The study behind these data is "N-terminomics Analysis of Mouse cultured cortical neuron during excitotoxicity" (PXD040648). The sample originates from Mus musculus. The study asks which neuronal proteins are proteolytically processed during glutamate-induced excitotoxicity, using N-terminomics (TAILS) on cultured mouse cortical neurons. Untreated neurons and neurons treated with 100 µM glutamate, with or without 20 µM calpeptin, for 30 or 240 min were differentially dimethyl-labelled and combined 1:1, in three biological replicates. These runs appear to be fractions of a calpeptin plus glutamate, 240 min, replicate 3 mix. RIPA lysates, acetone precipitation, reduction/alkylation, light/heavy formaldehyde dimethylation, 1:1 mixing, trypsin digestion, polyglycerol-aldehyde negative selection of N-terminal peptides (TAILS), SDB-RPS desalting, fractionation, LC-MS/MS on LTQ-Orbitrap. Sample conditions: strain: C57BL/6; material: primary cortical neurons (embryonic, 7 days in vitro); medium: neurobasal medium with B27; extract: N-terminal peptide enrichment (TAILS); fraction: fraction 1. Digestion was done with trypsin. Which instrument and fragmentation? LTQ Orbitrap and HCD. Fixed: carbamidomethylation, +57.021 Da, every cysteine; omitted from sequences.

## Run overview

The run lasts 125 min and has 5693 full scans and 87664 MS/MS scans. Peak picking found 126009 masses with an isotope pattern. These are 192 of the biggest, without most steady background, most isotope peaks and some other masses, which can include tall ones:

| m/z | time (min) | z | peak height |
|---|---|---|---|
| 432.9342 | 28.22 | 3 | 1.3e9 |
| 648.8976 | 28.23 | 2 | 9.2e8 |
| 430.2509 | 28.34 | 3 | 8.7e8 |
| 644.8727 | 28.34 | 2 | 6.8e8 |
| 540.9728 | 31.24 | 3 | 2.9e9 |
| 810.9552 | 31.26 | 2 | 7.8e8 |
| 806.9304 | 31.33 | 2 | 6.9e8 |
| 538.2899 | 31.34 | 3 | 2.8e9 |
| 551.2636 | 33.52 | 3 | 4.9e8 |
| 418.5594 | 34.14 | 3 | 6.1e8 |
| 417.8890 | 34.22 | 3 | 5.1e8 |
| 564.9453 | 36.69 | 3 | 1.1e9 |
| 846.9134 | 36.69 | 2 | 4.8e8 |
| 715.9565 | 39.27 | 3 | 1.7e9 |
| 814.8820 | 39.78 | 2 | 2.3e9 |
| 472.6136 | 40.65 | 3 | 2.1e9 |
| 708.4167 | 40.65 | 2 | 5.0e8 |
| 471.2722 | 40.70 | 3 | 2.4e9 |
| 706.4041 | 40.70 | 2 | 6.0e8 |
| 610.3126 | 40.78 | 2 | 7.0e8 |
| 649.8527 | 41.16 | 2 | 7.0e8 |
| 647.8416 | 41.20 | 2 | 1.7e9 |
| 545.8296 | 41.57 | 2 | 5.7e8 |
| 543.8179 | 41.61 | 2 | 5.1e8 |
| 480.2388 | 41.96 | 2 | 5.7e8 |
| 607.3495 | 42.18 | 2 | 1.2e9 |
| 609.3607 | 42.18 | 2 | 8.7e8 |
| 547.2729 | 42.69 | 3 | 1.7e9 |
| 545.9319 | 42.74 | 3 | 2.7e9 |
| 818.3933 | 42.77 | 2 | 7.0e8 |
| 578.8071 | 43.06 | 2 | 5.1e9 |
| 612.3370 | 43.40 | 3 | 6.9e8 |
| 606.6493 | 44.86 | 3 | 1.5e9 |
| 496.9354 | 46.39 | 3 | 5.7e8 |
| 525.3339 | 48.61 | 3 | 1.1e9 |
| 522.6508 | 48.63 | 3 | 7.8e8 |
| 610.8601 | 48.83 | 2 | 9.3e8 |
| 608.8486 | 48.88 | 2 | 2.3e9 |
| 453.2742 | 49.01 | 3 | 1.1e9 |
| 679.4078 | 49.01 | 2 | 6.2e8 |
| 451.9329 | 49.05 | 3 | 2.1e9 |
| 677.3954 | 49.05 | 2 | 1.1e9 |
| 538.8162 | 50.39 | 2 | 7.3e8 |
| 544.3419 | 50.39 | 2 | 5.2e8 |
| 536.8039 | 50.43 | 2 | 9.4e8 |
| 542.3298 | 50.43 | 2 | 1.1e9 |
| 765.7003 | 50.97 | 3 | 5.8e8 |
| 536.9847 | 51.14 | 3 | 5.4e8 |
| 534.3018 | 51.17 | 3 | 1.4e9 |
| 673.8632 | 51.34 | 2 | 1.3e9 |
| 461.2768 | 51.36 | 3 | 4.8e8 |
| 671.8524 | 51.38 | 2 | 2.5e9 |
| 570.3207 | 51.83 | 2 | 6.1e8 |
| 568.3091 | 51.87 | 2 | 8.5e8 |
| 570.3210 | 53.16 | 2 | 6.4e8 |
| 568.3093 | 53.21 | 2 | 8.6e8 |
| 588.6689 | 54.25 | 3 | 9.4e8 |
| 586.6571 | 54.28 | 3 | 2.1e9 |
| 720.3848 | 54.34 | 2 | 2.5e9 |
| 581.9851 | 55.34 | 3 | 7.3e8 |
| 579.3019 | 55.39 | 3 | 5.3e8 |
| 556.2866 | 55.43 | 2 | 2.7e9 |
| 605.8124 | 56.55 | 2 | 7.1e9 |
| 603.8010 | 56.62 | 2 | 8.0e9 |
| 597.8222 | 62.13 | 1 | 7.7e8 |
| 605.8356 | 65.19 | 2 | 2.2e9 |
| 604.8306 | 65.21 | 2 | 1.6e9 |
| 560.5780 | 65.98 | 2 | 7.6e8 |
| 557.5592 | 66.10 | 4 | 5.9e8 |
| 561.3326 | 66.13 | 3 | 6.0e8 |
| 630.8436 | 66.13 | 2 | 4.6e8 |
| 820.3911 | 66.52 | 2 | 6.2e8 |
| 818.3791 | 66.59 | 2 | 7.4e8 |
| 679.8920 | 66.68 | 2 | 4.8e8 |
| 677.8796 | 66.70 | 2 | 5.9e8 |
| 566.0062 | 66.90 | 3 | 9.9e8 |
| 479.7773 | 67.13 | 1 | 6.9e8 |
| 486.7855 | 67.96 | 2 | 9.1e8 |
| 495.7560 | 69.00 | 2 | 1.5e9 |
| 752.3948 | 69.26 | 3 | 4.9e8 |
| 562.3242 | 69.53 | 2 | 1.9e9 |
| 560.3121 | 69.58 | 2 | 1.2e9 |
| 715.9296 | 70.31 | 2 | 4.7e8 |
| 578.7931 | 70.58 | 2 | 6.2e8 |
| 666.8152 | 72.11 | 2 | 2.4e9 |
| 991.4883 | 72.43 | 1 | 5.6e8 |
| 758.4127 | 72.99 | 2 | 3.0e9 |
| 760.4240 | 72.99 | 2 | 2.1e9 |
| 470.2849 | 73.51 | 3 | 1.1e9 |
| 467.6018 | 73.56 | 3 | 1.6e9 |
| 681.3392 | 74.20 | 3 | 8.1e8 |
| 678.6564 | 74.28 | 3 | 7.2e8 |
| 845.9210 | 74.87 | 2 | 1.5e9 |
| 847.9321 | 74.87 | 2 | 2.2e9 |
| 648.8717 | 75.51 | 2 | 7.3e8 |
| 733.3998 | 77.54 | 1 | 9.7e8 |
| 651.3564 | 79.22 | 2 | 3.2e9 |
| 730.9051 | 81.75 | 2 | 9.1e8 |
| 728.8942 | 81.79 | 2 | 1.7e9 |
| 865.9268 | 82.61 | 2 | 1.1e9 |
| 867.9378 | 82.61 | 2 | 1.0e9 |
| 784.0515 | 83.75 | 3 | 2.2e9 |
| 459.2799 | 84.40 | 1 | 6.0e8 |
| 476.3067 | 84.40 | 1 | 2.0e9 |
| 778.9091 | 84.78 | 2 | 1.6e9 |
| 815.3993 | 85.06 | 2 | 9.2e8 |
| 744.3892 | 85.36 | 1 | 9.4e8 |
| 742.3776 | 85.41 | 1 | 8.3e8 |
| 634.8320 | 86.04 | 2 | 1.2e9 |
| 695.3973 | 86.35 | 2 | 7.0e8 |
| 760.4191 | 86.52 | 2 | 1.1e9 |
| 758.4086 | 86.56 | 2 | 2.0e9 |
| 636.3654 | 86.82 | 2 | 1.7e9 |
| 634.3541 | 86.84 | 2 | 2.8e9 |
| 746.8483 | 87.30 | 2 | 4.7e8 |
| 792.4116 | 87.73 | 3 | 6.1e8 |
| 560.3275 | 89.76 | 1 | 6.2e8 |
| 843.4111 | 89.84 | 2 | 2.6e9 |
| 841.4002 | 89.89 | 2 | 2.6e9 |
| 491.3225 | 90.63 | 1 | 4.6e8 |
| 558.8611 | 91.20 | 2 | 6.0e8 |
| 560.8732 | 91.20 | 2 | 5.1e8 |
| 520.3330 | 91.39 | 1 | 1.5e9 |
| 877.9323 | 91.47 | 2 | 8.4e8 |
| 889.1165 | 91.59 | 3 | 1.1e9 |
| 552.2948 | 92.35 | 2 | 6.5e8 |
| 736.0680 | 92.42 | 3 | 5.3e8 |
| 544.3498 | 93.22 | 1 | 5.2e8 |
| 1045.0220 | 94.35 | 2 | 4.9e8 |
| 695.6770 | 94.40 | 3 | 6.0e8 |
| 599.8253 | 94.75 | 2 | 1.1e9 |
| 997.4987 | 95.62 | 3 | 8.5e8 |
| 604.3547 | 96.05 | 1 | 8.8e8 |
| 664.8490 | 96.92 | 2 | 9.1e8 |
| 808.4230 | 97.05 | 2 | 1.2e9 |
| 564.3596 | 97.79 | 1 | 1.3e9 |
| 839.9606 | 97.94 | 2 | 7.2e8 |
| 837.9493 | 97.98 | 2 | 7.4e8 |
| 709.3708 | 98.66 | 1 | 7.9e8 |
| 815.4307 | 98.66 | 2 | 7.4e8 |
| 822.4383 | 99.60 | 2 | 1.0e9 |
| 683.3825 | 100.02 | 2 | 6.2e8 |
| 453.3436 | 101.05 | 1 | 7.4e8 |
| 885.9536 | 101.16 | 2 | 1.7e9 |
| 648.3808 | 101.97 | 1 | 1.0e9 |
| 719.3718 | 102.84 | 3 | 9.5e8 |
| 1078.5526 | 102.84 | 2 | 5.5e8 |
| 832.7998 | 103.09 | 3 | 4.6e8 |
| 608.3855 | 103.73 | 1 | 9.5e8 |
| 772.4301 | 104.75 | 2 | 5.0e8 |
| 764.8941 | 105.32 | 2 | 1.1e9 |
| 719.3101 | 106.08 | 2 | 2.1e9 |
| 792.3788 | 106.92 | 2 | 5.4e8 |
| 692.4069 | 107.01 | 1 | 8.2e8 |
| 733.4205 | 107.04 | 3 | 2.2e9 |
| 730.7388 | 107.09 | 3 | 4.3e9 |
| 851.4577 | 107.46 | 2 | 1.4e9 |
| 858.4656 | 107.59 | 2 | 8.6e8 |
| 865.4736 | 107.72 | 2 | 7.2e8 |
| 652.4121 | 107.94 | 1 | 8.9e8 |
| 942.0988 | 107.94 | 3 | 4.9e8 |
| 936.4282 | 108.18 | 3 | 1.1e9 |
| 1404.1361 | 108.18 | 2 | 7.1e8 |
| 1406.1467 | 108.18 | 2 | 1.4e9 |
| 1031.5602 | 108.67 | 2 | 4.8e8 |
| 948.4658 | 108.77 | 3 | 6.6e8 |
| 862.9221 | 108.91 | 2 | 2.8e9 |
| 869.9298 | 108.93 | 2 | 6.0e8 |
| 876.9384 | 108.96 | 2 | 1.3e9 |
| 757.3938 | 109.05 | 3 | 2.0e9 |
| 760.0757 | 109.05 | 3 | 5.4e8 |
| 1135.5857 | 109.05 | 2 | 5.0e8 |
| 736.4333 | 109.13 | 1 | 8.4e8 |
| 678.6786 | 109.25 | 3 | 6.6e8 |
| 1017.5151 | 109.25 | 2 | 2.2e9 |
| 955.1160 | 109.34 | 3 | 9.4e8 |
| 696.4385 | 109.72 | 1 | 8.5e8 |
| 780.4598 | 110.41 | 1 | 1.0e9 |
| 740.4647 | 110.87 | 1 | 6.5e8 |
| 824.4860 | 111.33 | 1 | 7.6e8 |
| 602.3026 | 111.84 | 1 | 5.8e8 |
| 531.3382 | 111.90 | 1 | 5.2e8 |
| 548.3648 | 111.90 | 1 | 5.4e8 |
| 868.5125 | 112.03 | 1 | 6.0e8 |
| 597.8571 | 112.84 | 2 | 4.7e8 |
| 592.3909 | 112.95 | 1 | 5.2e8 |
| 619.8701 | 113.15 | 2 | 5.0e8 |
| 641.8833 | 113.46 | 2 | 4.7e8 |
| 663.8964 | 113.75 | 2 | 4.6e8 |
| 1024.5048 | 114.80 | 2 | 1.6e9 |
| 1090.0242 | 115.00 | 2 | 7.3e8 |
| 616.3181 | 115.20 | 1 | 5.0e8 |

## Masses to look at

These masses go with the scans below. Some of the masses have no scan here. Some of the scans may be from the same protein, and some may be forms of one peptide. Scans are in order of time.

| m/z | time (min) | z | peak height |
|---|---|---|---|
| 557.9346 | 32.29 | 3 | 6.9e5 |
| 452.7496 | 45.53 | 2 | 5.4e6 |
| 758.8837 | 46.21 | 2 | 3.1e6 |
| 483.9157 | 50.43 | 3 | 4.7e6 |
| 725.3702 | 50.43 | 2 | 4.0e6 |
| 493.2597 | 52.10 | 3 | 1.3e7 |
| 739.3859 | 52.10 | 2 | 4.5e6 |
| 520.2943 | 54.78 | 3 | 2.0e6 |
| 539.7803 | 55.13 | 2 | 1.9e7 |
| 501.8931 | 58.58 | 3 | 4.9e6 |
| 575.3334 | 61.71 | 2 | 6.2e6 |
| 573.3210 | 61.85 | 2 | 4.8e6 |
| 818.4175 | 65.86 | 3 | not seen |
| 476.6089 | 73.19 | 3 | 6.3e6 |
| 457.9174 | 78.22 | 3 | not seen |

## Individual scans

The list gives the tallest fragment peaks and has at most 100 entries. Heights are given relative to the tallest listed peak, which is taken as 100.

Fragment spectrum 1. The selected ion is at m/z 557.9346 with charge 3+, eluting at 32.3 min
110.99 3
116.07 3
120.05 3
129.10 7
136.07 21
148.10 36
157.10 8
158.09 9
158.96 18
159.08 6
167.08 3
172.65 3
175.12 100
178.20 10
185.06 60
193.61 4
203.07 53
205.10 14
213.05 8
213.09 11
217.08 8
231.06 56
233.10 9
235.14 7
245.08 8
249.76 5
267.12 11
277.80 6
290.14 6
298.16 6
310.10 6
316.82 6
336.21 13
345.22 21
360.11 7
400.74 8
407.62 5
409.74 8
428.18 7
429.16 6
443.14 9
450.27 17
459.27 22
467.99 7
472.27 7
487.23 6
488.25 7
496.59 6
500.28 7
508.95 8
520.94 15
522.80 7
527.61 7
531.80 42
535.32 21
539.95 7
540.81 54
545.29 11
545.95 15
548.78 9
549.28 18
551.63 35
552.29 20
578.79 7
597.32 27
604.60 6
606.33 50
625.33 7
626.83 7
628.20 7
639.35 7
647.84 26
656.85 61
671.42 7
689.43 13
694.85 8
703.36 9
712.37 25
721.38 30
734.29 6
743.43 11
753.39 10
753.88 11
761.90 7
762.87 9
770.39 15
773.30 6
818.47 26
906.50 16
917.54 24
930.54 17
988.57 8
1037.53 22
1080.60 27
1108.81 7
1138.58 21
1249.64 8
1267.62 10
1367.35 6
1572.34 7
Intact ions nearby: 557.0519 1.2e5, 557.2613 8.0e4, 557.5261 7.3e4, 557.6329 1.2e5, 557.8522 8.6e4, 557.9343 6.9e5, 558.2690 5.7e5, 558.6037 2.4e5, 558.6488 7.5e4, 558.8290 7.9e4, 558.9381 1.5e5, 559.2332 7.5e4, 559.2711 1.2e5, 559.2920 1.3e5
Assignments: {"175.12": "y1 +R", "290.14": "y2 +D", "689.43": "y5 +SK[+28.0313]K[+28.0313]", "345.22": "y5^2+", "818.47": "y6 +E", "409.74": "y6^2+", "917.54": "y7 +V", "459.27": "y7^2+", "1080.60": "y8 +Y", "540.81": "y8^2+", "606.33": "y9^2+ +M", "656.85": "y10^2+ +T", "721.38": "y11^2+ +E", "231.06": "b2 +DD", "360.11": "b3 +E", "158.09": "y1-NH3", "671.42": "y5-H2O", "336.21": "y5-H2O^2+", "400.74": "y6-H2O^2+", "450.27": "y7-H2O^2+", "531.80": "y8-H2O^2+", "597.32": "y9-H2O^2+", "647.84": "y10-H2O^2+", "712.37": "y11-H2O^2+", "213.05": "b2-H2O", "443.14": "b4-H2O", "203.07": "a2", "205.10": "int. TM-CO", "217.08": "int. ES", "233.10": "int. TM", "245.08": "int. DE", "136.07": "Imm-Y"}
Possible identities:
  DDETMYVESK[+28.0313]K[+28.0313]DR | fairly confident, 90%
Source protein: Actin-related protein 2/3 complex subunit 2 (Arpc2, Q9CVB6)

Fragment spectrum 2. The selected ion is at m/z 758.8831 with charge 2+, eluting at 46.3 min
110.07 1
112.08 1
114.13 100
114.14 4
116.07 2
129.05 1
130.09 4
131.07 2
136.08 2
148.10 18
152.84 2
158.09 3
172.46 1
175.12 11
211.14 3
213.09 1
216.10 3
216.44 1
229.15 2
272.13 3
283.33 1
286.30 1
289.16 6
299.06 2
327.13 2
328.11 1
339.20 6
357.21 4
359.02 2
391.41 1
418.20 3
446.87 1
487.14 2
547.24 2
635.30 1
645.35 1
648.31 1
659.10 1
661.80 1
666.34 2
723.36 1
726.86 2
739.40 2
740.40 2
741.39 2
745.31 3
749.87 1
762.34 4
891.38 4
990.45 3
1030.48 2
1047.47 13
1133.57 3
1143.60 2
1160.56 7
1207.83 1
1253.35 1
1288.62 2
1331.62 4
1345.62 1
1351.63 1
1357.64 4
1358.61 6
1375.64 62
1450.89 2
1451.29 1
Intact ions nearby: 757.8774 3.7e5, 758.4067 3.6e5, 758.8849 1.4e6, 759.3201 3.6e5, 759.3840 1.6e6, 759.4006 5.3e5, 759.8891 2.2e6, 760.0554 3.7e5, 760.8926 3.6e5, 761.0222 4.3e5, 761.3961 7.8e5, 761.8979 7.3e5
Assignments: {"175.12": "y1 +R", "289.16": "y2 +N", "418.20": "y3 +E", "547.24": "y4 +E", "762.34": "y6 +NT", "891.38": "y7 +E", "990.45": "y8 +V", "1047.47": "y9 +G", "1160.56": "y10 +I", "1288.62": "y11 +Q", "1375.64": "y12 +S", "229.15": "b2 +[+28.0313]-LS", "357.21": "b3 +Q", "158.09": "y1-NH3", "272.13": "y2-NH3", "745.31": "y6-NH3", "1357.64": "y12-H2O", "1358.61": "y12-NH3", "211.14": "b2-H2O", "339.20": "b3-H2O", "114.13": "a1", "216.10": "int. SQ"}
Possible identities:
  [+28.0313]-LSQIGVENTEENR | fairly confident, 90%
Source protein: Fructose-bisphosphate aldolase C (Aldoc, P05063)

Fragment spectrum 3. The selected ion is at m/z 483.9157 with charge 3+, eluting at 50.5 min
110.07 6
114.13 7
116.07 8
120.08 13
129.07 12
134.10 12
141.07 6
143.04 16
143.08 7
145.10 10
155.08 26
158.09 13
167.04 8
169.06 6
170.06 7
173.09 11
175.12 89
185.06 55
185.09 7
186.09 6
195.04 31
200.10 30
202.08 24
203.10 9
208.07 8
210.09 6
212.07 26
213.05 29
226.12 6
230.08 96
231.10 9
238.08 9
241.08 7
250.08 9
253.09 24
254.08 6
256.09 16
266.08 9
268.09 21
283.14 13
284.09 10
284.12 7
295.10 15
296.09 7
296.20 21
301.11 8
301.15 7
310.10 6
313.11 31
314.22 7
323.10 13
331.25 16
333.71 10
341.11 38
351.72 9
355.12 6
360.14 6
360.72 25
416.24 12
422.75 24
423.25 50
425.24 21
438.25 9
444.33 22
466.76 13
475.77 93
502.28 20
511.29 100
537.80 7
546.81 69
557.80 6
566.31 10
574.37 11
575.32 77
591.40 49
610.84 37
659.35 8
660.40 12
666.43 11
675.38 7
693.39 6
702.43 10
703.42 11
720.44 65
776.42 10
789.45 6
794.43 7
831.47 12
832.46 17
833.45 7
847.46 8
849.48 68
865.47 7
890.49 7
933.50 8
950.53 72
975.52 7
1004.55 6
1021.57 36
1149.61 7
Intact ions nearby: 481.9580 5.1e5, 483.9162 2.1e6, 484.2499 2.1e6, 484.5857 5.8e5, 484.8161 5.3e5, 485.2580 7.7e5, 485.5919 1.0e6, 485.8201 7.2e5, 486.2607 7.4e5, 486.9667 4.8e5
Assignments: {"175.12": "y1 +R", "331.25": "y2 +K[+28.0313]", "444.33": "y3 +I", "591.40": "y4 +F", "296.20": "y4^2+", "720.44": "y5 +E", "360.72": "y5^2+", "849.48": "y6 +E", "425.24": "y6^2+", "950.53": "y7 +T", "475.77": "y7^2+", "1021.57": "y8 +A", "511.29": "y8^2+", "546.81": "y9^2+ +A", "575.32": "y10^2+ +G", "610.84": "y11^2+ +A", "230.08": "b2 +DN", "301.11": "b3 +A", "158.09": "y1-NH3", "314.22": "y2-NH3", "574.37": "y4-NH3", "702.43": "y5-H2O", "703.42": "y5-NH3", "351.72": "y5-H2O^2+", "831.47": "y6-H2O", "832.46": "y6-NH3", "416.24": "y6-H2O^2+", "933.50": "y7-NH3", "466.76": "y7-H2O^2+", "1004.55": "y8-NH3", "502.28": "y8-H2O^2+", "537.80": "y9-H2O^2+", "566.31": "y10-H2O^2+", "212.07": "b2-H2O", "213.05": "b2-NH3", "284.09": "b3-NH3", "341.11": "b4-NH3", "202.08": "a2", "129.07": "int. AG", "143.08": "int. AA", "145.10": "int. AT-CO", "155.08": "int. AT-H2O", "173.09": "int. AT", "186.09": "int. NA", "200.10": "int. AGA", "203.10": "int. TE-CO", "231.10": "int. TE", "301.15": "int. GAAT", "360.14": "int. TEE", "120.08": "Imm-F"}
Possible identities:
  DNAGAATEEFIK[+28.0313]R | fairly confident, 90%
Source protein: Fructose-bisphosphate aldolase C (Aldoc, P05063)

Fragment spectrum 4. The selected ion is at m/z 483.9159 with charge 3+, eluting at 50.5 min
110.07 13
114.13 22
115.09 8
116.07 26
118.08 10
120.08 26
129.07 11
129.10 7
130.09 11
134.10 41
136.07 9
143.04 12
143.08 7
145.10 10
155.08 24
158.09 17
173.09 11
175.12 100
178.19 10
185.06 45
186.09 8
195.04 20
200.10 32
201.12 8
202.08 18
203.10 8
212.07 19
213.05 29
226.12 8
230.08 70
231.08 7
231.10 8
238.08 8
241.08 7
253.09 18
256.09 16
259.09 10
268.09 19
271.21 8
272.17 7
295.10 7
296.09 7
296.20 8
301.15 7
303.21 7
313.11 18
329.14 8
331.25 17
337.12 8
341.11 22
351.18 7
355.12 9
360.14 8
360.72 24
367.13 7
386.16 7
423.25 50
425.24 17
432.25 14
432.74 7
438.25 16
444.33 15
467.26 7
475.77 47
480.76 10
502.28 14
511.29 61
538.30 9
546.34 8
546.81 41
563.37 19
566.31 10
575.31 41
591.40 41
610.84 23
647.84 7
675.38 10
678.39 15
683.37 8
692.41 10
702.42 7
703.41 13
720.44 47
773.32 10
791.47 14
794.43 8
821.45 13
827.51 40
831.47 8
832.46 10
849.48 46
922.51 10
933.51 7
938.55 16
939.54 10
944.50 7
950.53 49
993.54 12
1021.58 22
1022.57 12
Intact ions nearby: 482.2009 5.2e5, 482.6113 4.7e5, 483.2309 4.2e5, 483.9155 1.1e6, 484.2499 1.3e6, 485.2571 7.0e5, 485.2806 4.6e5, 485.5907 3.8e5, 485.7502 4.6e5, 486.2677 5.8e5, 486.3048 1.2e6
Same precursor as scan 3 and at about the same time. Recurring here: scan 3's y6, y6^2+, y7, y7^2+, y8^2+, y9^2+, y10^2+ and y11^2+.
Assignments: {"175.12": "y1 +R", "331.25": "y2 +K[+28.0313]", "444.33": "y3 +I", "591.40": "y4 +F", "296.20": "y4^2+", "720.44": "y5 +E", "360.72": "y5^2+", "849.48": "y6 +E", "425.24": "y6^2+", "950.53": "y7 +T", "475.77": "y7^2+", "511.29": "y8^2+ +A", "546.81": "y9^2+ +A", "575.31": "y10^2+ +G", "610.84": "y11^2+ +A", "230.08": "b2 +DN", "158.09": "y1-NH3", "702.42": "y5-H2O", "703.41": "y5-NH3", "831.47": "y6-H2O", "832.46": "y6-NH3", "933.51": "y7-NH3", "467.26": "y7-NH3^2+", "502.28": "y8-H2O^2+", "566.31": "y10-H2O^2+", "212.07": "b2-H2O", "213.05": "b2-NH3", "341.11": "b4-NH3", "202.08": "a2", "115.09": "int. AA-CO", "129.07": "int. AG", "143.08": "int. AA", "145.10": "int. AT-CO", "155.08": "int. AT-H2O", "173.09": "int. AT", "186.09": "int. NA", "200.10": "int. AGA", "203.10": "int. TE-CO", "231.10": "int. TE", "241.08": "int. EE-H2O", "259.09": "int. EE", "360.14": "int. TEE", "120.08": "Imm-F"}
Possible identities:
  DNAGAATEEFIK[+28.0313]R | fairly confident, 90%
Source protein: Fructose-bisphosphate aldolase C (Aldoc, P05063)

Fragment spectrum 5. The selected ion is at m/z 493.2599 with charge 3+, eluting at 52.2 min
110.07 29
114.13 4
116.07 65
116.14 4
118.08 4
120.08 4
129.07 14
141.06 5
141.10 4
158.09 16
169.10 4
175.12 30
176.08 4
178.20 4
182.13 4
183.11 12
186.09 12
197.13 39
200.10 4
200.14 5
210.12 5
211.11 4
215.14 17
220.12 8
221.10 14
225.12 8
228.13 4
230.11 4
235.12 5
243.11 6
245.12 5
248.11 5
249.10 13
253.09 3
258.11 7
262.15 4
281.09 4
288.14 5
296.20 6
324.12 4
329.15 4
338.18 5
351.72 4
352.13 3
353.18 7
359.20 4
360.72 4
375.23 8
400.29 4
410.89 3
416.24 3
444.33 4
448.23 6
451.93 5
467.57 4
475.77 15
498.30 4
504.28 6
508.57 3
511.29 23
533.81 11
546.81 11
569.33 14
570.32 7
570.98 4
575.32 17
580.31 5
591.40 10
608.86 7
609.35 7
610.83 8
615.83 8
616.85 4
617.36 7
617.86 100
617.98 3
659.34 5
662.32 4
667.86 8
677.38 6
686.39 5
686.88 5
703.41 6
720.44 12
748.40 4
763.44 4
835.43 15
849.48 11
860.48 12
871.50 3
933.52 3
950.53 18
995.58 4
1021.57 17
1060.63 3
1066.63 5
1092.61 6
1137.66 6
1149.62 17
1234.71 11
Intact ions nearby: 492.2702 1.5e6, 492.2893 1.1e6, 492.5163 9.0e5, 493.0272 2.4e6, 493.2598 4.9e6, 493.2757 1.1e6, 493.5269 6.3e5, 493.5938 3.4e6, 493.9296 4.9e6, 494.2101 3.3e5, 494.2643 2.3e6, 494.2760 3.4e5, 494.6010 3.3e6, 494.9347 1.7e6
Against scan 4, this peptide measures about 28.03 Da heavier. Shared peaks include that scan's y5^2+, y6, y7, y7^2+, y8^2+, y9^2+, y10^2+ and y11^2+. Shifted by that mass: scan 4's b2 to 258.11.
Assignments: {"175.12": "y1 +R", "444.33": "y3 +IK[+28.0313]", "591.40": "y4 +F", "296.20": "y4^2+", "720.44": "y5 +E", "360.72": "y5^2+", "849.48": "y6 +E", "950.53": "y7 +T", "475.77": "y7^2+", "1021.57": "y8 +A", "511.29": "y8^2+", "1092.61": "y9 +A", "546.81": "y9^2+", "1149.62": "y10 +G", "575.32": "y10^2+", "610.83": "y11^2+ +A", "667.86": "y12^2+ +N", "258.11": "b2 +[+28.0313]-DN", "329.15": "b3 +A", "158.09": "y1-NH3", "703.41": "y5-NH3", "351.72": "y5-H2O^2+", "416.24": "y6-H2O^2+", "659.34": "y12-NH3^2+", "116.07": "a1", "230.11": "a2", "200.10": "int. AGA", "243.11": "int. NAG", "120.08": "Imm-F"}
Possible identities:
  [+28.0313]-DNAGAATEEFIK[+28.0313]R | fairly confident, 90%
Source protein: Fructose-bisphosphate aldolase C (Aldoc, P05063)

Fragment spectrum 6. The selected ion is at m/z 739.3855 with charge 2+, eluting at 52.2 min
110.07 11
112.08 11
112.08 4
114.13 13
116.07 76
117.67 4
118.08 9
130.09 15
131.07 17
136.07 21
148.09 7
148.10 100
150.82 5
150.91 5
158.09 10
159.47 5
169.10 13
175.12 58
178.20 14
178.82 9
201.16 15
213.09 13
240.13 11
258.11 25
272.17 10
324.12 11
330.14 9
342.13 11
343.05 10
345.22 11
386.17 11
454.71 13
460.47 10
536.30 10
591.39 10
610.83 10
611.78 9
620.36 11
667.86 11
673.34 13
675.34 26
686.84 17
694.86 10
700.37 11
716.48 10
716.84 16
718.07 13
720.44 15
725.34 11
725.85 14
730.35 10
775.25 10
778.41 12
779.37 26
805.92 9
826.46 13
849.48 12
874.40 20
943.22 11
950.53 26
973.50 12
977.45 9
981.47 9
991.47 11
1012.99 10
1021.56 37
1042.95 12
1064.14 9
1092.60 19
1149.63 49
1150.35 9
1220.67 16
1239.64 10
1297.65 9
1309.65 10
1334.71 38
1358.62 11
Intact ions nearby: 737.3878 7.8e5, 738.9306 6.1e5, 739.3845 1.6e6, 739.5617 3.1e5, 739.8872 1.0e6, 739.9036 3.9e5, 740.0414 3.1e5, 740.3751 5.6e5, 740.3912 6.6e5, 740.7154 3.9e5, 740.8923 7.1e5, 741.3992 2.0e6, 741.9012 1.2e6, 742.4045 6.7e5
Same neutral mass as scan 5, in a different charge state and at about the same time. The peaks in common include that scan's y5, y6, y7, y8, y9, y10, y11^2+ and y12^2+.
Assignments: {"175.12": "y1 +R", "591.39": "y4 +FIK[+28.0313]", "720.44": "y5 +E", "849.48": "y6 +E", "950.53": "y7 +T", "1021.56": "y8 +A", "1092.60": "y9 +A", "1149.63": "y10 +G", "1220.67": "y11 +A", "610.83": "y11^2+", "1334.71": "y12 +N", "667.86": "y12^2+", "258.11": "b2 +[+28.0313]-DN", "386.17": "b4 +AG", "158.09": "y1-NH3", "116.07": "a1"}
Possible identities:
  [+28.0313]-DNAGAATEEFIK[+28.0313]R | fairly confident, 90%
Source protein: Fructose-bisphosphate aldolase C (Aldoc, P05063)

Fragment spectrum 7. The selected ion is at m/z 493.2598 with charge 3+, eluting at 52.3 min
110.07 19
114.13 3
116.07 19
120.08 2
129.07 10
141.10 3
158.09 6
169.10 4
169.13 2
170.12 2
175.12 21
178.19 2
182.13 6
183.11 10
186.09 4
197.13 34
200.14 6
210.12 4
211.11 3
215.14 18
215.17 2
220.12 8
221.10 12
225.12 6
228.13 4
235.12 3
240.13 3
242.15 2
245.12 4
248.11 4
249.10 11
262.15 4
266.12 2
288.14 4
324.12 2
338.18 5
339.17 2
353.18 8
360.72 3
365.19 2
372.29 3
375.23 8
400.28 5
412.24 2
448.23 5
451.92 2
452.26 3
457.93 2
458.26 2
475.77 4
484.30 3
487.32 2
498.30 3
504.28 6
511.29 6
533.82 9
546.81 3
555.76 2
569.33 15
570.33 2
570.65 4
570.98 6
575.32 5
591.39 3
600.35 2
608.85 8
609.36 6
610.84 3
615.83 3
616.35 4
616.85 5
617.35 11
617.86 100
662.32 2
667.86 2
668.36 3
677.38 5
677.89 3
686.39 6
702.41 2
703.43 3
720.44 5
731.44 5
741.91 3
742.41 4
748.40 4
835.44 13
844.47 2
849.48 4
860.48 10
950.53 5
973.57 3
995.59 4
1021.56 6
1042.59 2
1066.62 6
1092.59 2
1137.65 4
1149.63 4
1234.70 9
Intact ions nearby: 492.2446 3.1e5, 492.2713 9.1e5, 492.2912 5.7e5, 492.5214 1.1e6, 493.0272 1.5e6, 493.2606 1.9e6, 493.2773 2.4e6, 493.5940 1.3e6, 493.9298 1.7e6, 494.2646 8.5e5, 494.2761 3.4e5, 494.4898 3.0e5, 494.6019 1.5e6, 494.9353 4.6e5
Same precursor as scan 5 and at about the same time. Shared peaks include that scan's y8, y8^2+, y9, y9^2+, y10, y10^2+, y11^2+ and y12^2+.
Assignments: {"175.12": "y1 +R", "591.39": "y4 +FIK[+28.0313]", "720.44": "y5 +E", "360.72": "y5^2+", "849.48": "y6 +E", "950.53": "y7 +T", "475.77": "y7^2+", "1021.56": "y8 +A", "511.29": "y8^2+", "1092.59": "y9 +A", "546.81": "y9^2+", "1149.63": "y10 +G", "575.32": "y10^2+", "610.84": "y11^2+ +A", "667.86": "y12^2+ +N", "158.09": "y1-NH3", "116.07": "a1", "120.08": "Imm-F", "668.36": "y12^2+ isotope"}
Possible identities:
  [+28.0313]-DNAGAATEEFIK[+28.0313]R | fairly confident, 90%
Source protein: Fructose-bisphosphate aldolase C (Aldoc, P05063)

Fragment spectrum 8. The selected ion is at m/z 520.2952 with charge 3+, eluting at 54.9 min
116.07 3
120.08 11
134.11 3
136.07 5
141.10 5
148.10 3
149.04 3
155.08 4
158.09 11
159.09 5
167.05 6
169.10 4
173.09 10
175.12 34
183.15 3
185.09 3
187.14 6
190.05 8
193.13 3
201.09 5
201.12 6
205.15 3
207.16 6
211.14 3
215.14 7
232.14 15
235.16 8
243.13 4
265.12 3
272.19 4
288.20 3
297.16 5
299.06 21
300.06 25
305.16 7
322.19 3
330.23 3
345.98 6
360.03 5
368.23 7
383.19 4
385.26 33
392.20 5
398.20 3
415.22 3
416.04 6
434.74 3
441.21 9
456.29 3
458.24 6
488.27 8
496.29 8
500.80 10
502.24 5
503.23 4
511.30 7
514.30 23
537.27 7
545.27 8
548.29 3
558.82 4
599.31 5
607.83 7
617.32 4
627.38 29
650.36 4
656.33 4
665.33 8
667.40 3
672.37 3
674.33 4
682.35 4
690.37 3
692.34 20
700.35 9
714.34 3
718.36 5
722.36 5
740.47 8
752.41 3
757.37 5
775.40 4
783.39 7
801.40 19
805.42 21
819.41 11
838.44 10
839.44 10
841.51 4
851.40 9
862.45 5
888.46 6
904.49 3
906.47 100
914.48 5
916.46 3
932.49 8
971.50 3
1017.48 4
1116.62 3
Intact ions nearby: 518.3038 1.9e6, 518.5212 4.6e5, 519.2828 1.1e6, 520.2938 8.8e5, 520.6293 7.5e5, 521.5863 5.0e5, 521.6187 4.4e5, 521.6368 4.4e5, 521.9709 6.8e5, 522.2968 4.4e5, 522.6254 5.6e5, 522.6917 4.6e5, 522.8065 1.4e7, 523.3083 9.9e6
Assignments: {"175.12": "y1 +R", "288.20": "y2 +I", "385.26": "y3 +P", "193.13": "y3^2+", "514.30": "y4 +E", "627.38": "y5 +I", "740.47": "y6 +L", "841.51": "y7 +T", "415.22": "b3 +EEK[+28.0313]", "617.32": "b5 +TT", "718.36": "b6 +T", "819.41": "b7 +T", "932.49": "b8 +L", "158.09": "y1-NH3", "368.23": "y3-NH3", "496.29": "y4-H2O", "599.31": "b5-H2O", "700.35": "b6-H2O", "801.40": "b7-H2O", "914.48": "b8-H2O", "458.24": "b8-NH3^2+", "690.37": "a6", "904.49": "a8", "488.27": "int. EK[+28.0313]TT"}
Possible identities:
  EEK[+28.0313]TTTTLIEPIR | fairly confident, 85%
Source protein: E3 ubiquitin-protein ligase BRE1B (Rnf40, Q3U319)

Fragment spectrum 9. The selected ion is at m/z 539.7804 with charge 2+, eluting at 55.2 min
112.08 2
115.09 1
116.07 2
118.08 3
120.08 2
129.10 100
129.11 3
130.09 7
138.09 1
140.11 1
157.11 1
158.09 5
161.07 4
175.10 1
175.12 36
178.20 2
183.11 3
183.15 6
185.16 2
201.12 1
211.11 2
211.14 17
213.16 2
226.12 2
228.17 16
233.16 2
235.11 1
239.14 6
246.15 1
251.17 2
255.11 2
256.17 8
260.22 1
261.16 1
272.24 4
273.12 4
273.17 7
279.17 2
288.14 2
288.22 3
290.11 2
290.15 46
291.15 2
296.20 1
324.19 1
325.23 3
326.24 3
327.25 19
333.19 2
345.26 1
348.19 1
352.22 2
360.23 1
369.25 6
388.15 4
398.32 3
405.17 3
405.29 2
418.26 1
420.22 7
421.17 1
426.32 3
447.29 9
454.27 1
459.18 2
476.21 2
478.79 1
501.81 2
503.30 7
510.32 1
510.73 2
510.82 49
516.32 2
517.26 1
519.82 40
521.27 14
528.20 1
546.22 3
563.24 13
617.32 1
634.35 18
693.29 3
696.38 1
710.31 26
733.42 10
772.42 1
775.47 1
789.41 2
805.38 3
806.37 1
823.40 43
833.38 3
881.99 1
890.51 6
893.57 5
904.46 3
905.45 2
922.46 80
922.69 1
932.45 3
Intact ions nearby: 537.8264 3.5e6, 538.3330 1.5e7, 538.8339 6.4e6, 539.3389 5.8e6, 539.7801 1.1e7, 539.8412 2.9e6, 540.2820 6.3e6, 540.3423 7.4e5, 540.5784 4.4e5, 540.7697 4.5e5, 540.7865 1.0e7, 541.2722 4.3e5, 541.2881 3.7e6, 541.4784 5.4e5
Assignments: {"175.12": "y1 +R", "290.15": "y2 +D", "405.17": "y3 +D", "476.21": "y4 +A", "563.24": "y5 +S", "710.31": "y6 +F", "823.40": "y7 +L", "922.46": "y8 +V", "256.17": "b2 +[+28.0313]-QV", "369.25": "b3 +L", "516.32": "b4 +F", "789.41": "b7 +SAD", "157.11": "y1-H2O", "158.09": "y1-NH3", "273.12": "y2-NH3", "388.15": "y3-NH3", "459.18": "y4-NH3", "546.22": "y5-NH3", "693.29": "y6-NH3", "805.38": "y7-H2O", "806.37": "y7-NH3", "239.14": "b2-NH3", "352.22": "b3-NH3", "129.10": "a1", "228.17": "a2", "185.16": "int. VL-CO", "213.16": "int. VL", "233.16": "int. LF-CO", "235.11": "int. FS", "261.16": "int. LF", "348.19": "int. LFS", "360.23": "int. VLF", "421.17": "int. FSAD", "120.08": "Imm-F", "129.11": "Imm-R"}
Possible identities:
  [+28.0313]-QVLFSADDR | fairly confident, 90%
Source protein: Fructose-bisphosphate aldolase C (Aldoc, P05063)

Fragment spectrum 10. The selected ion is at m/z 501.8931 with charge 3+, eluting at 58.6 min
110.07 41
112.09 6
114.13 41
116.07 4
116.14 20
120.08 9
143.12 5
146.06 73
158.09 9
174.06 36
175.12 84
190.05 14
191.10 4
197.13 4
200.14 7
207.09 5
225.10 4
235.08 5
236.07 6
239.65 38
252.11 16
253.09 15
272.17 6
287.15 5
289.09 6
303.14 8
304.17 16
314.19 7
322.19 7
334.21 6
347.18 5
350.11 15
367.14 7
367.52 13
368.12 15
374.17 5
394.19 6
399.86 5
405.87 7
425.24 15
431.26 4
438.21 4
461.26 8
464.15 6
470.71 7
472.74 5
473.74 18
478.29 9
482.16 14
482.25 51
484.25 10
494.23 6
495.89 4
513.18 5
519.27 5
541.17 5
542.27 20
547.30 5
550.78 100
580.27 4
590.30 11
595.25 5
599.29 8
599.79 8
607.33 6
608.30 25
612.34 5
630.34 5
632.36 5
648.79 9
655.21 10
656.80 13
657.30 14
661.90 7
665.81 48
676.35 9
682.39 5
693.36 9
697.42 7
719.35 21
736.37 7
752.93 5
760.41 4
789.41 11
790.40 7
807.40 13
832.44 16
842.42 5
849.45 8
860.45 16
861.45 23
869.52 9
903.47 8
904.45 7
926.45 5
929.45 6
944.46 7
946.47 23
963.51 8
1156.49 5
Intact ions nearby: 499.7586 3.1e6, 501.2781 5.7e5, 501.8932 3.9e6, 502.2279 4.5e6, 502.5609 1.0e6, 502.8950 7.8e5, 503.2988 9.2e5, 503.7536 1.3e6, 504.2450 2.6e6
Assignments: {"175.12": "y1 +R", "478.29": "y3 +FR", "239.65": "y3^2+", "607.33": "y4 +E", "304.17": "y4^2+", "736.37": "y5 +E", "849.45": "y6 +L", "425.24": "y6^2+", "963.51": "y7 +N", "482.25": "y7^2+", "550.78": "y8^2+ +H", "367.52": "y8^3+", "608.30": "y9^2+ +D", "405.87": "y9^3+", "665.81": "y10^2+ +D", "174.06": "b1 +[+42.0106]-M", "289.09": "b2 +D", "541.17": "b4 +DH", "655.21": "b5 +N", "158.09": "y1-NH3", "314.19": "y2-NH3", "461.26": "y3-NH3", "590.30": "y4-NH3", "719.35": "y5-NH3", "832.44": "y6-NH3", "946.47": "y7-NH3", "473.74": "y7-NH3^2+", "542.27": "y8-NH3^2+", "599.29": "y9-H2O^2+", "599.79": "y9-NH3^2+", "656.80": "y10-H2O^2+", "657.30": "y10-NH3^2+", "146.06": "a1", "513.18": "a4", "495.89": "p-H2O^3+", "225.10": "int. DH-CO", "252.11": "int. HN", "253.09": "int. DH", "367.14": "int. DHN", "368.12": "int. DDH", "482.16": "int. DDHN", "494.23": "int. HNLE", "110.07": "Imm-H", "112.09": "Imm-R-NH3", "120.08": "Imm-F"}
Possible identities:
  [+42.0106]-MDDHNLEEFRR | confident, 99%
Source protein: F-box/WD repeat-containing protein 8 (Fbxw8, Q8BIA4)

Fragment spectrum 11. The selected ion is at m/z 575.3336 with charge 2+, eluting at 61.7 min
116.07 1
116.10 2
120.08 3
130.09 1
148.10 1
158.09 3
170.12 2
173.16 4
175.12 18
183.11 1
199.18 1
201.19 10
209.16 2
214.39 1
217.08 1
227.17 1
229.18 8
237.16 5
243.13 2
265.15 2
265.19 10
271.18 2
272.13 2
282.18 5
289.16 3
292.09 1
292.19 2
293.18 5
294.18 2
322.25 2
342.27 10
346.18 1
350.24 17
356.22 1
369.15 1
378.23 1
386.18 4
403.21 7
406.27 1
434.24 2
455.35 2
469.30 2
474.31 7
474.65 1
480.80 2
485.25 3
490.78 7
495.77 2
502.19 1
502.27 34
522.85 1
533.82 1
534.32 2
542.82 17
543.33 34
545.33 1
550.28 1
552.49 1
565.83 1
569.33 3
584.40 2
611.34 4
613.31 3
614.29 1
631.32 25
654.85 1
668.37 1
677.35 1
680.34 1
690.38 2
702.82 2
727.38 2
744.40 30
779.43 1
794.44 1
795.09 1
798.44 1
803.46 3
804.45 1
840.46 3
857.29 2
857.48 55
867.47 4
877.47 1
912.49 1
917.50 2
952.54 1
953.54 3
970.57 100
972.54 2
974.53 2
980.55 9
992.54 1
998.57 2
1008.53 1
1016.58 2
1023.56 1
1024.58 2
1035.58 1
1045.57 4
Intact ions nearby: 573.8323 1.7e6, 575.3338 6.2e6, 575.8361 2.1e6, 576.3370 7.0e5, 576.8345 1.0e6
Assignments: {"175.12": "y1 +R", "289.16": "y2 +N", "403.21": "y3 +N", "502.27": "y4 +V", "631.32": "y5 +E", "744.40": "y6 +L", "857.48": "y7 +L", "970.57": "y8 +I", "293.18": "b2 +[+32.0564]-M[+15.9949]I", "406.27": "b3 +L", "158.09": "y1-NH3", "272.13": "y2-NH3", "386.18": "y3-NH3", "485.25": "y4-NH3", "613.31": "y5-H2O", "614.29": "y5-NH3", "727.38": "y6-NH3", "840.46": "y7-NH3", "953.54": "y8-NH3", "229.18": "b2-CH4SO", "342.27": "b3-CH4SO", "455.35": "b4-CH4SO", "584.40": "b5-CH4SO", "265.19": "a2", "199.18": "int. IL-CO", "227.17": "int. IL", "243.13": "int. LE", "356.22": "int. LLE"}
Possible identities:
  [+32.0564]-M[+15.9949]ILLEVNNR | fairly confident, 90%
Source protein: Actin-related protein 2/3 complex subunit 2 (Arpc2, Q9CVB6)

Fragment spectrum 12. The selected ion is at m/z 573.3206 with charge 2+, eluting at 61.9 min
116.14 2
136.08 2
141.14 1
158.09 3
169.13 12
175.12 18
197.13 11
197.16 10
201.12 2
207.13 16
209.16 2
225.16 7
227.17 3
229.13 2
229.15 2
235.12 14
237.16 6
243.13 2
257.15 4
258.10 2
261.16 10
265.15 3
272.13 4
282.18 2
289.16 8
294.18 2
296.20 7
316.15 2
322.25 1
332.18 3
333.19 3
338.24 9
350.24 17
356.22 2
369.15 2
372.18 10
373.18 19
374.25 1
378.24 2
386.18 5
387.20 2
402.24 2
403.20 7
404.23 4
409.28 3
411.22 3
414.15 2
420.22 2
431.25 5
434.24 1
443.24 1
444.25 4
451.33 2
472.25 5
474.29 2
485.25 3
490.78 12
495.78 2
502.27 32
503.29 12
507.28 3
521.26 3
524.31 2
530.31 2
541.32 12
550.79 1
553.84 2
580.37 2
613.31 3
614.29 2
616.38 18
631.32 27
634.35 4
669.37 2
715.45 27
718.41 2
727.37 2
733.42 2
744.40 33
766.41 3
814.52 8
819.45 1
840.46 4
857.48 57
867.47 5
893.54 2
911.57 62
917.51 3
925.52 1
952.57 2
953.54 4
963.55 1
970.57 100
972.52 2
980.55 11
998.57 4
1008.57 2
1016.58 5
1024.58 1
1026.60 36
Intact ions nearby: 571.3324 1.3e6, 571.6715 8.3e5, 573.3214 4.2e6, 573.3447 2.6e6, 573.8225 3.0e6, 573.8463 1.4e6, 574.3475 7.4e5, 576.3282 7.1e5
Against scan 11, the neutral mass is about 4.03 Da lighter. Recurring here: that scan's y1, y3, y4, y5, y6 and y8. Moved by the same mass: scan 11's b2 to 289.16, b3 to 402.24.
Assignments: {"175.12": "y1 +R", "403.20": "y3 +NN", "502.27": "y4 +V", "631.32": "y5 +E", "744.40": "y6 +L", "970.57": "y8 +IL", "289.16": "b2 +[+28.0313]-M[+15.9949]I", "402.24": "b3 +L", "857.48": "b7", "158.09": "y1-NH3", "272.13": "y2-NH3", "386.18": "y3-NH3", "485.25": "y4-NH3", "613.31": "y5-H2O", "614.29": "y5-NH3", "727.37": "y6-NH3", "952.57": "y8-H2O", "953.54": "y8-NH3", "225.16": "b2-CH4SO", "338.24": "b3-CH4SO", "451.33": "b4-CH4SO", "580.37": "b5-CH4SO", "840.46": "b7-NH3", "261.16": "a2", "374.25": "a3", "541.32": "p-CH4SO^2+", "227.17": "int. IL", "243.13": "int. LE", "356.22": "int. LLE"}
Possible identities:
  [+28.0313]-M[+15.9949]ILLEVNNR | fairly confident, 90%
Source protein: Actin-related protein 2/3 complex subunit 2 (Arpc2, Q9CVB6)

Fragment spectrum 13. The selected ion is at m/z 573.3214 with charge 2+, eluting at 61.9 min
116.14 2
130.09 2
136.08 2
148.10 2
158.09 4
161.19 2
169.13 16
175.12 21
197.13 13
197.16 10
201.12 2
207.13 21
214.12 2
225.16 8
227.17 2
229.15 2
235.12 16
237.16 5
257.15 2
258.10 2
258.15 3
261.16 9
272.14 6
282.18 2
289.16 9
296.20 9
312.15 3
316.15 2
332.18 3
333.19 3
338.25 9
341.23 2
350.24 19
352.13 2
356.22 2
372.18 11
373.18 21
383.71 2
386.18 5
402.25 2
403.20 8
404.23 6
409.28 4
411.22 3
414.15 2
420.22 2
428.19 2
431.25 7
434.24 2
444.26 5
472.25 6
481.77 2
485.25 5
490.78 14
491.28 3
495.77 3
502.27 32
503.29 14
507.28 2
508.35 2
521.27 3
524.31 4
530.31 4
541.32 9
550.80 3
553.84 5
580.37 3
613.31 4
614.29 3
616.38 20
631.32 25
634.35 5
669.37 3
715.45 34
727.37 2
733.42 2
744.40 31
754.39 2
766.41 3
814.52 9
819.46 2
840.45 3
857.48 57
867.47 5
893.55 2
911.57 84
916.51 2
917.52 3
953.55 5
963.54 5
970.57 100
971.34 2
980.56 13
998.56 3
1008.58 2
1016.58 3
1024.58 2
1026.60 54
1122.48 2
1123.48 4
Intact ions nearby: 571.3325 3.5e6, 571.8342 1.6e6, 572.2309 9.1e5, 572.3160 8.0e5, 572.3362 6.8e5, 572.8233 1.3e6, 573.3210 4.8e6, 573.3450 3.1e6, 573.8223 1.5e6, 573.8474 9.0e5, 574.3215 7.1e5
Same precursor as scan 12 and at about the same time. The peaks in common include that scan's b3, b7, y1, y3, y4, y5, y6 and y8.
Assignments: {"175.12": "y1 +R", "403.20": "y3 +NN", "502.27": "y4 +V", "631.32": "y5 +E", "744.40": "y6 +L", "970.57": "y8 +IL", "289.16": "b2 +[+28.0313]-M[+15.9949]I", "402.25": "b3 +L", "857.48": "b7", "158.09": "y1-NH3", "272.14": "y2-NH3", "386.18": "y3-NH3", "485.25": "y4-NH3", "613.31": "y5-H2O", "614.29": "y5-NH3", "727.37": "y6-NH3", "953.55": "y8-NH3", "225.16": "b2-CH4SO", "338.25": "b3-CH4SO", "580.37": "b5-CH4SO", "840.45": "b7-NH3", "261.16": "a2", "541.32": "p-CH4SO^2+", "356.22": "int. LLE"}
Possible identities:
  [+28.0313]-M[+15.9949]ILLEVNNR | fairly confident, 90%
Source protein: Actin-related protein 2/3 complex subunit 2 (Arpc2, Q9CVB6)

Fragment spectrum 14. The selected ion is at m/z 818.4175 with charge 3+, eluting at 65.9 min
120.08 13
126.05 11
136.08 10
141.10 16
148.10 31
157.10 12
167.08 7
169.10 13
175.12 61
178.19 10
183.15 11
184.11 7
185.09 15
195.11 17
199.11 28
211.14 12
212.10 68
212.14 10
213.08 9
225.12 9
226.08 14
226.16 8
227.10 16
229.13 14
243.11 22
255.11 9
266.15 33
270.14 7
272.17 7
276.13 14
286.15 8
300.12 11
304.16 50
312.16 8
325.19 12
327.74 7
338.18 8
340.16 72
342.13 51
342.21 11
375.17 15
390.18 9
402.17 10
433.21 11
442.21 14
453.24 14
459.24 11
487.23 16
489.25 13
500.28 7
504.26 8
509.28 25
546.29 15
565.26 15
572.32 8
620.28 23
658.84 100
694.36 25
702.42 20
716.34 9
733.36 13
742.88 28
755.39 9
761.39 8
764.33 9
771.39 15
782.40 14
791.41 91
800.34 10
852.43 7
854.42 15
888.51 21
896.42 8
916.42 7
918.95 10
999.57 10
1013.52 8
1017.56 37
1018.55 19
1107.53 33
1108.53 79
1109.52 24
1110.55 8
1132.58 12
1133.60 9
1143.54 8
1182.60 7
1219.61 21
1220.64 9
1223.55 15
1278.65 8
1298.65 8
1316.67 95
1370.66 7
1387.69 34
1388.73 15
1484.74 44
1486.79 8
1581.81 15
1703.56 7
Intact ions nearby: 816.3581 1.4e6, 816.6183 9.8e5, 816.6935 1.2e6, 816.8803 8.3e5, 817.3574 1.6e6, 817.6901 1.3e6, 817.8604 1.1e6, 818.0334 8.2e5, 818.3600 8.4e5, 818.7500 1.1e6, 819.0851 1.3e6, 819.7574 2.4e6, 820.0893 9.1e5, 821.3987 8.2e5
Assignments: {"175.12": "y1 +R", "304.16": "y2 +E", "433.21": "y3 +E", "546.29": "y4 +I", "702.42": "y5 +K[+28.0313]", "888.51": "y7 +SV", "1017.56": "y8 +E", "509.28": "y8^2+", "1132.58": "y9 +D", "1219.61": "y10 +S", "1316.67": "y11 +P", "658.84": "y11^2+", "1387.69": "y12 +A", "694.36": "y12^2+", "1484.74": "y13 +P", "742.88": "y13^2+", "1581.81": "y14 +P", "791.41": "y14^2+", "211.14": "b2 +IP", "325.19": "b3 +N", "453.24": "b4 +Q", "286.15": "y2-H2O", "500.28": "y8-H2O^2+", "1298.65": "y11-H2O", "1370.66": "y12-NH3", "782.40": "y14-H2O^2+", "918.95": "y17-NH3^2+", "854.42": "b8-H2O", "183.15": "a2", "141.10": "int. PA-CO", "157.10": "int. SP-CO", "167.08": "int. SP-H2O", "169.10": "int. PA", "184.11": "int. PN-CO", "185.09": "int. SP", "195.11": "int. PP", "212.10": "int. PN", "243.11": "int. NQ", "266.15": "int. PPA", "276.13": "int. QF", "300.12": "int. PSD", "340.16": "int. PNQ", "390.18": "int. NQF", "487.23": "int. PNQF", "565.26": "int. PPAPSD", "120.08": "Imm-F"}
Possible identities:
  IPNQFQGSPPAPSDESVK[+28.0313]IEER | fairly confident, 90%
Source protein: Heme-binding protein 1 (Hebp1, Q9R257)

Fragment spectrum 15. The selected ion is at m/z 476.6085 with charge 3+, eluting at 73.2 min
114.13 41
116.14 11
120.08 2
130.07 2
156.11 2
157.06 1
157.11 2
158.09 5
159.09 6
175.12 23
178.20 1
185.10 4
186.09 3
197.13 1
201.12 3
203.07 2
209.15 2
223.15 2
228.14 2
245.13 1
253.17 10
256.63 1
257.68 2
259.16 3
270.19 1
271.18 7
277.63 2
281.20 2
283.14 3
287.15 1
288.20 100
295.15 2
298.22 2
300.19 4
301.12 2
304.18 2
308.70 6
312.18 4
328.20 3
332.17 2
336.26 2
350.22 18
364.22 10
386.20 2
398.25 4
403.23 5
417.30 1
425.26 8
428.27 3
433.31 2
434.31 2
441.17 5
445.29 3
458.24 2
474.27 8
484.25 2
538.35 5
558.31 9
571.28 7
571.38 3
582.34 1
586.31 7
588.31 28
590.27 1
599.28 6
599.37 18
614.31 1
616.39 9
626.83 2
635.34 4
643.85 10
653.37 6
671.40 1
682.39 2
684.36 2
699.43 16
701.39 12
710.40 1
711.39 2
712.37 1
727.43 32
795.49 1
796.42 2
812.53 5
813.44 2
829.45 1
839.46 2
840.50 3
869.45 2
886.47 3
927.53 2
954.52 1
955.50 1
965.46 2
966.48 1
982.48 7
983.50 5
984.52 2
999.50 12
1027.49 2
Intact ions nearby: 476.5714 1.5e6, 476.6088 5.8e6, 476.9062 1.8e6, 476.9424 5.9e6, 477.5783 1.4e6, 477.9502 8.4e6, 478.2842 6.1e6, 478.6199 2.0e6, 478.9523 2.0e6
Assignments: {"175.12": "y1 +R", "288.20": "y2 +L", "403.23": "y3 +D", "588.31": "y5 +GQ", "701.39": "y6 +L", "727.43": "b6", "364.22": "b6^2+", "157.11": "y1-H2O", "158.09": "y1-NH3", "270.19": "y2-H2O", "271.18": "y2-NH3", "386.20": "y3-NH3", "571.28": "y5-NH3", "684.36": "y6-NH3", "710.40": "b6-NH3", "699.43": "a6", "301.12": "int. GQD"}
Possible identities:
  RGSLR[+14.0157]E[+14.0157]LGQDLR | leaning, 65%
  R[+14.0157]GSLRE[+14.0157]LGQDLR | doubtful, 15%
  R[+14.0157]GSLR[+14.0157]ELGQDLR | doubtful, 5%
The peaks do not settle the modification site.
Source protein: Proton channel OTOP3 (Otop3, Q80UF9)

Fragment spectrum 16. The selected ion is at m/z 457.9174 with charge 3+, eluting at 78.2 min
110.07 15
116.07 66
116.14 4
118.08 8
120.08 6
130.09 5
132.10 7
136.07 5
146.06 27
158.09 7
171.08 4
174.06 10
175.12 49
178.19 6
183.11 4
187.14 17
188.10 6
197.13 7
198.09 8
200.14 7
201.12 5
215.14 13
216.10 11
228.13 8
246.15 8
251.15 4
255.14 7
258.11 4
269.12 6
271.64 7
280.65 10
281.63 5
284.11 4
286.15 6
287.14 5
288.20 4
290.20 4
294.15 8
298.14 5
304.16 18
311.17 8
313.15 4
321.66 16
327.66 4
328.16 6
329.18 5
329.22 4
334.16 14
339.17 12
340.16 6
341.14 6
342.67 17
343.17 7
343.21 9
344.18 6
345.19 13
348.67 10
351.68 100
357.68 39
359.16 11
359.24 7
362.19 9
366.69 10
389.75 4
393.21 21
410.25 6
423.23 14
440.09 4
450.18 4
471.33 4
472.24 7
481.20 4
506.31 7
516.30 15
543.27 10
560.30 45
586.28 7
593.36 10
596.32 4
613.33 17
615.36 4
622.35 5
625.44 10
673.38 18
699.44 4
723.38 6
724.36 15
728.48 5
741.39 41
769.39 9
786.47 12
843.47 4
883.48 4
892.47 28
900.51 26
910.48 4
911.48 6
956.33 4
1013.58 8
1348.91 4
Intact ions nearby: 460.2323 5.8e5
Assignments: {"175.12": "y1 +R", "423.23": "y3 +TF", "560.30": "y4 +H", "280.65": "y4^2+", "673.38": "y5 +I", "786.47": "y6 +L", "900.51": "y7 +N", "1013.58": "y8 +I", "258.11": "b2 +[+28.0313]-DN", "359.16": "b3 +T", "472.24": "b4 +I", "586.28": "b5 +N", "158.09": "y1-NH3", "543.27": "y4-NH3", "271.64": "y4-H2O^2+", "883.48": "y7-NH3", "341.14": "b3-H2O", "116.07": "a1", "311.17": "int. NTI-H2O", "329.18": "int. NTI", "110.07": "Imm-H", "120.08": "Imm-F"}
Possible identities:
  [+28.0313]-DNTINLIHTFR | fairly confident, 90%
Source protein: Actin-related protein 2/3 complex subunit 2 (Arpc2, Q9CVB6)

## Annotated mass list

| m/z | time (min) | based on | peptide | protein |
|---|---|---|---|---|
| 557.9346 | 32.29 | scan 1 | DDETMYVESK[+28.0313]K[+28.0313]DR | Arpc2 |
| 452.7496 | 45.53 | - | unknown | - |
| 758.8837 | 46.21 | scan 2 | [+28.0313]-LSQIGVENTEENR | Aldoc |
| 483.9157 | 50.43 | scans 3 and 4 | DNAGAATEEFIK[+28.0313]R | Aldoc |
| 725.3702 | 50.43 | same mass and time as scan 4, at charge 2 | DNAGAATEEFIK[+28.0313]R | Aldoc |
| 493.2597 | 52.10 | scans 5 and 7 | [+28.0313]-DNAGAATEEFIK[+28.0313]R | Aldoc |
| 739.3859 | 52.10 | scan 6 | [+28.0313]-DNAGAATEEFIK[+28.0313]R | Aldoc |
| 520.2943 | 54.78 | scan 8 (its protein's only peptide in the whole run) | EEK[+28.0313]TTTTLIEPIR | Rnf40 (rests on one peptide) |
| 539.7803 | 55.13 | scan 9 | [+28.0313]-QVLFSADDR | Aldoc |
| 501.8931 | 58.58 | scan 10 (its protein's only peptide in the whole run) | [+42.0106]-MDDHNLEEFRR | Fbxw8 (rests on one peptide) |
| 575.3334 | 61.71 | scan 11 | [+32.0564]-M[+15.9949]ILLEVNNR | Arpc2 |
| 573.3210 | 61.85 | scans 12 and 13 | [+28.0313]-M[+15.9949]ILLEVNNR | Arpc2 |
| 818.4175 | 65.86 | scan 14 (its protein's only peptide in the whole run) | IPNQFQGSPPAPSDESVK[+28.0313]IEER | Hebp1 (rests on one peptide) |
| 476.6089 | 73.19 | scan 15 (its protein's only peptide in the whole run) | RGSLR[+14.0157]E[+14.0157]LGQDLR (site uncertain) | Otop3 (rests on one peptide) |
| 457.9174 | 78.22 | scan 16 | [+28.0313]-DNTINLIHTFR | Arpc2 |

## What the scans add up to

- Scans 1, 11, 12, 13 and 16: 3 peptides of Actin-related protein 2/3 complex subunit 2 (Arpc2, Q9CVB6). These scans cover residues 1-9, 148-160 and 238-248 of its 300 residues.
- Scans 2, 3, 4, 5, 6, 7 and 9: 3 peptides of Fructose-bisphosphate aldolase C (Aldoc, P05063). These scans cover residues 44-56, 61-69 and 319-331 of its 363 residues.